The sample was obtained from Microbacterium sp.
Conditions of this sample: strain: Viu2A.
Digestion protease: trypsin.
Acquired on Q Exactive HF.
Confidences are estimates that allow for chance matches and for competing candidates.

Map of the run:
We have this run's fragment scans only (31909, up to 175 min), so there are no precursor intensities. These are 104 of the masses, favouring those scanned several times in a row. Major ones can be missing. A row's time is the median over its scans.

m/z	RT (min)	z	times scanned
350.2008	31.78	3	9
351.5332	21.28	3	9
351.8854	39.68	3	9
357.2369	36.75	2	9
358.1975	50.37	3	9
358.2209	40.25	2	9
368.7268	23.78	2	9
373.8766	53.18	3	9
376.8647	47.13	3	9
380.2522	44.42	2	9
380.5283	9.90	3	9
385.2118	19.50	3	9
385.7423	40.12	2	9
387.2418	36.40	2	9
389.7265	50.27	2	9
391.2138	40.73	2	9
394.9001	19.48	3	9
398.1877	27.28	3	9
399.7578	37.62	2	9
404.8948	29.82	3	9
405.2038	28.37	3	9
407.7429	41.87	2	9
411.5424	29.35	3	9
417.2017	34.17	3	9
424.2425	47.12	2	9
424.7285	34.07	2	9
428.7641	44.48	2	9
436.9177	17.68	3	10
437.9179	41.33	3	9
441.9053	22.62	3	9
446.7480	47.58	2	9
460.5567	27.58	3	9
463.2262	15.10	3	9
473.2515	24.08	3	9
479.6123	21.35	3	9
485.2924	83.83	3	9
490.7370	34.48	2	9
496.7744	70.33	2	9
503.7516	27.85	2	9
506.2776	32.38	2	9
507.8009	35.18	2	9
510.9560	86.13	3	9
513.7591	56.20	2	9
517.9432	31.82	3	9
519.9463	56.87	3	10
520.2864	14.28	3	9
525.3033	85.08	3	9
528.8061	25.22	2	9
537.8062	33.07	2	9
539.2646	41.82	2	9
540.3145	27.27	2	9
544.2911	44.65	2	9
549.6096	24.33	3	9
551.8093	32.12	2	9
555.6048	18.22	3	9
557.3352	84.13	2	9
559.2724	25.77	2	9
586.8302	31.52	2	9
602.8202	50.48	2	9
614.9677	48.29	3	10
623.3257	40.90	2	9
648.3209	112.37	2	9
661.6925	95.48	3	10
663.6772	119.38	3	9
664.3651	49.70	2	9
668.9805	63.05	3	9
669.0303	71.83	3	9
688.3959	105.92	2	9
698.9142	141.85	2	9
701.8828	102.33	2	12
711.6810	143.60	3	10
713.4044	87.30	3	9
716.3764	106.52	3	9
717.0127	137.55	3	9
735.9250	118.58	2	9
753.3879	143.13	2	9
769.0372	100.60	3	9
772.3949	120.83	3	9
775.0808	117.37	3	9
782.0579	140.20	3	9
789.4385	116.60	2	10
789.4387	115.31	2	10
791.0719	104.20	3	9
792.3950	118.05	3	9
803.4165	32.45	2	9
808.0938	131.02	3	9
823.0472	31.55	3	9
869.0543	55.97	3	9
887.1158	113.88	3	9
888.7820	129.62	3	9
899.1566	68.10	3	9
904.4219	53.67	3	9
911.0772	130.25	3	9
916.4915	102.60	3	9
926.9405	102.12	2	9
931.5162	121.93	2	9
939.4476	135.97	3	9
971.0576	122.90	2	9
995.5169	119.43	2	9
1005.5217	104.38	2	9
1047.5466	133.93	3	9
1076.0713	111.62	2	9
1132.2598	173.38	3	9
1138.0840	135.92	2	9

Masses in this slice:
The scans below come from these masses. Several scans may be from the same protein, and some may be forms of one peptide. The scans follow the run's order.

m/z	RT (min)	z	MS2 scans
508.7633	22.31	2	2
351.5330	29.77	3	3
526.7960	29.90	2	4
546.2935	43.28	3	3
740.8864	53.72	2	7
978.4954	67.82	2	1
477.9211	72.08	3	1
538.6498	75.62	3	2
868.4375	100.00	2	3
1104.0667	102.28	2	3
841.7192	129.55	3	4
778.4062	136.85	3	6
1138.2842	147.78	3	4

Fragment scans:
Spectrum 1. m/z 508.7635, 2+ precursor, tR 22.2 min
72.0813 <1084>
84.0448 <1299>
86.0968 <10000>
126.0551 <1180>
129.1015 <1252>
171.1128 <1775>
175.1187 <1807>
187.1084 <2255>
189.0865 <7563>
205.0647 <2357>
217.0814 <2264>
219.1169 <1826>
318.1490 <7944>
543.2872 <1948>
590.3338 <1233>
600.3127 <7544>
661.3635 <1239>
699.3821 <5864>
Best candidate: IGM[Oxidation]VGPNGAGK, fairly confident
From: Energy-dependent translational throttle protein EttA (ettA, A0ACD4B1E5, Microbacterium maritypicum)
Fragment matches: y6 = 543.2872, y7 +G = 600.3127, y8 +V = 699.3821, b2 +IG = 171.1128, b3 +M[Oxidation] = 318.1490, y1-H2O = 129.1015, y2-NH3 = 187.1084, internal GM[Oxidation] = 205.0647, immonium V = 72.0813, immonium L/I = 86.0968

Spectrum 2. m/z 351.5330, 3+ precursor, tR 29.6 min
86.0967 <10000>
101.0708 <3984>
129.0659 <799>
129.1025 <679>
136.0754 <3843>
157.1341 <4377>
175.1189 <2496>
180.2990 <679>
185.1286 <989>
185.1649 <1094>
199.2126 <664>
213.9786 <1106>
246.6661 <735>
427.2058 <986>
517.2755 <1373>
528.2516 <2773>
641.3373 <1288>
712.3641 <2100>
Best candidate: GAVIAITHDR, confident
From: Energy-dependent translational throttle protein EttA (ettA, A0ACD4B1E5, Microbacterium maritypicum)
Fragment matches: y1 +R = 175.1189, y3 +HD = 427.2058, y4 +T = 528.2516, y5 +I = 641.3373, b2 +GA = 129.0659, a2 = 101.0708, internal IA-CO = 157.1341, internal IA = 185.1286, immonium L/I = 86.0967

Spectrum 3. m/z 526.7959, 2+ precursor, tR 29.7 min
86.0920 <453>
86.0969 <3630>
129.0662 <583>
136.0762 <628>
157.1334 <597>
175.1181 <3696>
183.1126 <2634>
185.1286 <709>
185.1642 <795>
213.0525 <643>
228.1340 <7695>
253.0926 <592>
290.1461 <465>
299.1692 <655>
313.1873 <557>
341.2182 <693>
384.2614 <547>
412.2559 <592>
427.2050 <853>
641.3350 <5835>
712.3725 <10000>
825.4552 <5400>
The same neutral mass as scan 2, in a different charge state and at about the same time. Recurring here: scan 2's b2, y1, y3 and y5.
Best candidate: GAVIAITHDR, confident
From: Energy-dependent translational throttle protein EttA (ettA, A0ACD4B1E5, Microbacterium maritypicum)
Fragment matches: y1 +R = 175.1181, y2 +D = 290.1461, y3 +H = 427.2050, y5 +IT = 641.3350, y6 +A = 712.3725, y7 +I = 825.4552, b2 +GA = 129.0662, b3 +V = 228.1340, b4 +I = 341.2182, b5 +A = 412.2559, a5 = 384.2614, internal IA-CO = 157.1334, internal IA = 185.1286, internal HD = 253.0926, immonium L/I = 86.0969

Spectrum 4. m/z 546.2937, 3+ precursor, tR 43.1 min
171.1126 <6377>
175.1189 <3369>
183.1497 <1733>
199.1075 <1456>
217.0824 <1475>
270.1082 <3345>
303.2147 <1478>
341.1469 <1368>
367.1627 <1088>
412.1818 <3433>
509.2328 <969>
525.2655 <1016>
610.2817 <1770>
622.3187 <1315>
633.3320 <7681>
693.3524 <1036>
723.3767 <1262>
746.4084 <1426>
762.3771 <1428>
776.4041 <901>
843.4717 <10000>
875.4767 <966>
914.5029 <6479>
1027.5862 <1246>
Best candidate: TPPGDAAIAPLSGGEKR, confident
From: Energy-dependent translational throttle protein EttA (ettA, A0ACD4B1E5, Microbacterium maritypicum)
Fragment matches: y1 +R = 175.1189, y2 +K = 303.2147, y6 = 633.3320, y7 +L = 746.4084, y8 +P = 843.4717, y9 +A = 914.5029, y10 +I = 1027.5862, b2 +TP = 199.1075, b7 = 610.2817, b8 +I = 723.3767, b9-H2O = 776.4041, a2 = 171.1126, internal PGD = 270.1082, internal PGDA = 341.1469, internal PPGD = 367.1627, internal PGDAA = 412.1818, internal PPGDAA = 509.2328, internal PGDAAI = 525.2655

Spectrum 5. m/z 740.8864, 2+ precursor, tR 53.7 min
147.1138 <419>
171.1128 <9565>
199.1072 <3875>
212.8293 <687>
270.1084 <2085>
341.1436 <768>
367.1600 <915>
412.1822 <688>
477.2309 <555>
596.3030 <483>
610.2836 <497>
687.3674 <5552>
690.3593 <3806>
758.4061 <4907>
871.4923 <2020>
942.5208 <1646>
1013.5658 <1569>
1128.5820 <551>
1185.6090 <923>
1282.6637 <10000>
Compared with scan 4, the neutral mass is about 156.10 Da lighter. Shared peaks include that scan's b2 and b7. Shifted by that mass: scan 4's y2 to 147.1138 (y1 here), y6 to 477.2309 (y5 here), y8 to 687.3674 (y7 here), y9 to 758.4061 (y8 here), y10 to 871.4923 (y9 here).
Best candidate: TPPGDAAIAPLSGGEK, confident
From: Energy-dependent translational throttle protein EttA (ettA, A0ACD4B1E5, Microbacterium maritypicum)
Fragment matches: y1 +K = 147.1138, y5 = 477.2309, y7 +PL = 687.3674, y8 +A = 758.4061, y9 +I = 871.4923, y10 +A = 942.5208, y11 +A = 1013.5658, y12 +D = 1128.5820, y13 +G = 1185.6090, y14 +P = 1282.6637, y15^2 +P = 690.3593, b2 +TP = 199.1072, b7 = 610.2836, a2 = 171.1128, internal PGD = 270.1084, internal PGDA = 341.1436, internal PPGD = 367.1600, internal PGDAA = 412.1822

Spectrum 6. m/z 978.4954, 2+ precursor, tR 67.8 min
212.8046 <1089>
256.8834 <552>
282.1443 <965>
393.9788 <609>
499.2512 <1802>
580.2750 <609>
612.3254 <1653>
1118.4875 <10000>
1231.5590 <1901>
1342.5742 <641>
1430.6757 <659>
Best candidate: ILPTTAQLPTEDAAEEEK, tentative
From: non-specific serine/threonine protein kinase (PWF71_00155, A0AAJ6AND4, Microbacterium maritypicum), if the peptide is right
Fragment matches: y10 = 1118.4875, y11 +L = 1231.5590, y13 +AQ = 1430.6757, y12-NH3 = 1342.5742, internal PTTAQ = 499.2512

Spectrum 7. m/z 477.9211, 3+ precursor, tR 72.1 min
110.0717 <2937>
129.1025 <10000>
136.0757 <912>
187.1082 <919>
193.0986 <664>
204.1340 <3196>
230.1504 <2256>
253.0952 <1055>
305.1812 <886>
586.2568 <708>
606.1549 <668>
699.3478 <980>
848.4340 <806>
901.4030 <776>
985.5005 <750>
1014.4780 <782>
Best candidate: IGYLHDISDITKG, confident
From: Uncharacterized protein (MLI01_10680, A0A4Y4B8G5, Microbacterium maritypicum)
Fragment matches: y2 +KG = 204.1340, y3 +T = 305.1812, y8 = 848.4340, y9 +H = 985.5005, b6 = 699.3478, b9 +ISD = 1014.4780, y2-NH3 = 187.1082, internal TK = 230.1504, immonium H = 110.0717, immonium Y = 136.0757

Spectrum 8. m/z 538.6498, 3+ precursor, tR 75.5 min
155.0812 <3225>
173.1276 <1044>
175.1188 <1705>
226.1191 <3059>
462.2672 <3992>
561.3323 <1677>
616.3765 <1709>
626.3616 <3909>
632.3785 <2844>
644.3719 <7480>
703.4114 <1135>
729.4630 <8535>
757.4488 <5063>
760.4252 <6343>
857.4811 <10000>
Best candidate: RSLLSSIPGAAVTSVR, confident
From: DNA-directed RNA polymerase subunit alpha (NMQ05_14460, A0ACD4B485, Microbacterium maritypicum)
Fragment matches: y1 +R = 175.1188, y4 +TSV = 462.2672, y5 +V = 561.3323, y6 +A = 632.3785, y7 +A = 703.4114, y8 +G = 760.4252, y9 +P = 857.4811, b6 = 644.3719, b7 +I = 757.4488, b6-H2O = 626.3616, a6 = 616.3765, a7 = 729.4630, internal PG = 155.0812, internal PGA = 226.1191

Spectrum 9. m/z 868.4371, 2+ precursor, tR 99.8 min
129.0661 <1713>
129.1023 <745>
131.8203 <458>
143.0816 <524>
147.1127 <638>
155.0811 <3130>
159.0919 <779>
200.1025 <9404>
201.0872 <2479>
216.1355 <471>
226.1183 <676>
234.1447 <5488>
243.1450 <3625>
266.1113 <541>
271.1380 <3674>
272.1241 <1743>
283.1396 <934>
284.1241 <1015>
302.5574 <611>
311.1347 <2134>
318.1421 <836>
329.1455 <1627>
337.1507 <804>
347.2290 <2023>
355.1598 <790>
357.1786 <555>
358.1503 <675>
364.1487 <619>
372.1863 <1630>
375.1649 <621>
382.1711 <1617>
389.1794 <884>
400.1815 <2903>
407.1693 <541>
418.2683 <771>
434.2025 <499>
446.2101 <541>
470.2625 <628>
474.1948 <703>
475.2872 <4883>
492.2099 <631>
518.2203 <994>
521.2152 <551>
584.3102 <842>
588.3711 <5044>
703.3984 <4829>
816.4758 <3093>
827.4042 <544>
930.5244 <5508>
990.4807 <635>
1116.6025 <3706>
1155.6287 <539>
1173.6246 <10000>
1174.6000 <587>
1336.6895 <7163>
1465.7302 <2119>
Best candidate: AGAAEYGWNIDLGAISK, confident
From: 6-phosphogluconate dehydrogenase, decarboxylating (gnd, A0A4Y4B400, Microbacterium maritypicum)
Fragment matches: y1 +K = 147.1127, y2 +S = 234.1447, y3 +I = 347.2290, y4 +A = 418.2683, y5 +G = 475.2872, y6 +L = 588.3711, y7 +D = 703.3984, y8 +I = 816.4758, y9 +N = 930.5244, y10 +W = 1116.6025, y11 +G = 1173.6246, y12 +Y = 1336.6895, y13 +E = 1465.7302, b2 +AG = 129.0661, b3 +A = 200.1025, b4 +A = 271.1380, b5 +E = 400.1815, y1-H2O = 129.1023, y2-H2O = 216.1355, b5-H2O = 382.1711, a4 = 243.1450, a5 = 372.1863, internal AA = 143.0816, internal AE = 201.0872, internal AAE = 272.1241, internal GAAE = 329.1455, internal DLGA = 357.1786, internal GWN = 358.1503, internal AEY = 364.1487, internal YGW = 407.1693, internal YGWN = 521.2152, immonium W = 159.0919

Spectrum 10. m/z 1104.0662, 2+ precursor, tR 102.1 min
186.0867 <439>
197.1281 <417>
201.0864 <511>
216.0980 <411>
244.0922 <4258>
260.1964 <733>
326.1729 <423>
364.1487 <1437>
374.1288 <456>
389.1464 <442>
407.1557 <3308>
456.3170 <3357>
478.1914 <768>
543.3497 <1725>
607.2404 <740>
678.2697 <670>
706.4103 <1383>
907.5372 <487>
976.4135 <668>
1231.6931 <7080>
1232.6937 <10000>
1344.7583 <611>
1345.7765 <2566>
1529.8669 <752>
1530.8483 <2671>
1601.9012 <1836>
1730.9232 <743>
Best candidate: NEYAEAGQIPIDSIYSPVLK, confident
From: DNA-directed RNA polymerase subunit alpha (NMQ05_14460, A0ACD4B485, Microbacterium maritypicum)
Fragment matches: y2 +LK = 260.1964, y4 +PV = 456.3170, y5 +S = 543.3497, y6 +Y = 706.4103, y11 = 1231.6931, y12 +I = 1344.7583, y14 +GQ = 1529.8669, b2 +NE = 244.0922, b3 +Y = 407.1557, b4 +A = 478.1914, b5 +E = 607.2404, b6 +A = 678.2697, b3-H2O = 389.1464, a2 = 216.0980, internal GQ = 186.0867, internal PV = 197.1281, internal AE = 201.0864, internal PID = 326.1729, internal EYA = 364.1487, y11+i = 1232.6937

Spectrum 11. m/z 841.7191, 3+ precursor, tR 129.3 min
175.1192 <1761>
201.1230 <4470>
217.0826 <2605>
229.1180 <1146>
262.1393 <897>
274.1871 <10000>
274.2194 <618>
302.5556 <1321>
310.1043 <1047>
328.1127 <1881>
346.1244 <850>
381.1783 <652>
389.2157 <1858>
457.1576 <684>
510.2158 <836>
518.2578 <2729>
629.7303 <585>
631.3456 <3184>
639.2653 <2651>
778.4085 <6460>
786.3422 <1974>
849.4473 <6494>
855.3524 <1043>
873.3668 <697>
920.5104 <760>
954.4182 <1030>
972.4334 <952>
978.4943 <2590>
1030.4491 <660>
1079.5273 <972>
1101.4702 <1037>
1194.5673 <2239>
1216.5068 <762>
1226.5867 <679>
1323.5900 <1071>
Best candidate: DLPGPEEEFSVEDTEAFIEDVR, confident
From: 6-phosphogluconate dehydrogenase, decarboxylating (gnd, A0A4Y4B400, Microbacterium maritypicum)
Fragment matches: y1 +R = 175.1192, y2 +V = 274.1871, y3 +D = 389.2157, y4 +E = 518.2578, y5 +I = 631.3456, y6 +F = 778.4085, y7 +A = 849.4473, y8 +E = 978.4943, y9 +T = 1079.5273, y10 +D = 1194.5673, y11 +E = 1323.5900, b2 +DL = 229.1180, b10 = 1101.4702, a2 = 201.1230, internal DT = 217.0826, internal EDT-H2O = 328.1127, internal EDT = 346.1244, internal PGPE = 381.1783, internal PGPEEE = 639.2653

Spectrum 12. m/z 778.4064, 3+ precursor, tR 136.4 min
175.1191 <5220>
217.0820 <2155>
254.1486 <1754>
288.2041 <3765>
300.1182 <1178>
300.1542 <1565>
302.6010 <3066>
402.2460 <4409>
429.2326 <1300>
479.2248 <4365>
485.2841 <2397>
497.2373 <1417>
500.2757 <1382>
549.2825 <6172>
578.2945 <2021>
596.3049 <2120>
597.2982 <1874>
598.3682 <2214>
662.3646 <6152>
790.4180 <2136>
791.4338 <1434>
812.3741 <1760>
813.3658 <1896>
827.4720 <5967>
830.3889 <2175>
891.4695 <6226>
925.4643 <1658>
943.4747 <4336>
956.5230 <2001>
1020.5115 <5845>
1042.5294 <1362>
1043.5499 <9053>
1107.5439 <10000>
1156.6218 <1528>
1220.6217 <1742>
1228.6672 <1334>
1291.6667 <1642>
Best candidate: EGINTVSELVALSETQLM[Oxidation]NIR, confident
From: DNA-directed RNA polymerase subunit alpha (NMQ05_14460, A0ACD4B485, Microbacterium maritypicum)
Fragment matches: y1 +R = 175.1191, y2 +I = 288.2041, y3 +N = 402.2460, y4 +M[Oxidation] = 549.2825, y5 +L = 662.3646, y6 +Q = 790.4180, y7 +T = 891.4695, y8 +E = 1020.5115, y9 +S = 1107.5439, y10 +L = 1220.6217, y11 +A = 1291.6667, b3 +EGI = 300.1542, b8 = 830.3889, b9 +L = 943.4747, b10 +V = 1042.5294, y4-CH4SO = 485.2841, y5-CH4SO = 598.3682, y7-CH4SO = 827.4720, y9-CH4SO = 1043.5499, b5-H2O = 497.2373, b6-H2O = 596.3049, b8-H2O = 812.3741, b8-NH3 = 813.3658, b9-H2O = 925.4643, internal SE = 217.0820, internal VSEL = 429.2326

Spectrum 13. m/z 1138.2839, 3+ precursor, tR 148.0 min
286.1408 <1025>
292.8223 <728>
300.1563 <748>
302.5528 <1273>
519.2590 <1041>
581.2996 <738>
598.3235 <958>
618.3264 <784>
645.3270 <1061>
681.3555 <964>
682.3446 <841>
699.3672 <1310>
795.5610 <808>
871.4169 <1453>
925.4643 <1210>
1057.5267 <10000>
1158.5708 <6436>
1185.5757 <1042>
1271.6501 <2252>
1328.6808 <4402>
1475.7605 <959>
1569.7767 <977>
Best candidate: none found

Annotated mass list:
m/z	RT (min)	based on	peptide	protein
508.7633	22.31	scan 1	IGM[Oxidation]VGPNGAGK	ettA
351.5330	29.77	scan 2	GAVIAITHDR	ettA
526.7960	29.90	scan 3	GAVIAITHDR	ettA
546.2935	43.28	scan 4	TPPGDAAIAPLSGGEKR	ettA
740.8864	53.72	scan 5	TPPGDAAIAPLSGGEK	ettA
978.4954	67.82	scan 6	ILPTTAQLPTEDAAEEEK (uncertain)	non-specific serine/threonine protein kinase (A0AAJ6AND4), if the peptide is right
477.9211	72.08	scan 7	IGYLHDISDITKG	Uncharacterized protein (A0A4Y4B8G5)
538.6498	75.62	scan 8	RSLLSSIPGAAVTSVR	DNA-directed RNA polymerase subunit alpha (A0ACD4B485)
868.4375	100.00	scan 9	AGAAEYGWNIDLGAISK	gnd
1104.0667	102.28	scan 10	NEYAEAGQIPIDSIYSPVLK	DNA-directed RNA polymerase subunit alpha (A0ACD4B485)
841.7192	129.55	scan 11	DLPGPEEEFSVEDTEAFIEDVR	gnd
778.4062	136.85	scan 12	EGINTVSELVALSETQLM[Oxidation]NIR	DNA-directed RNA polymerase subunit alpha (A0ACD4B485)
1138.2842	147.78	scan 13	no label	-

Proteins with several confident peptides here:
- Scans 1, 2, 3, 4 and 5: 4 peptides of Energy-dependent translational throttle protein EttA (ettA, A0ACD4B1E5, Microbacterium maritypicum). These scans cover residues 34-44, 151-167 and 208-217 of its 559 residues.
- Scans 8, 10 and 12: 3 peptides of DNA-directed RNA polymerase subunit alpha (NMQ05_14460, A0ACD4B485, Microbacterium maritypicum). These scans cover residues 40-55, 154-173 and 267-287 of its 329 residues.
- Scans 9 and 11: 2 peptides of 6-phosphogluconate dehydrogenase, decarboxylating (gnd, A0A4Y4B400, Microbacterium maritypicum). These scans cover residues 304-325 and 345-361 of its 482 residues.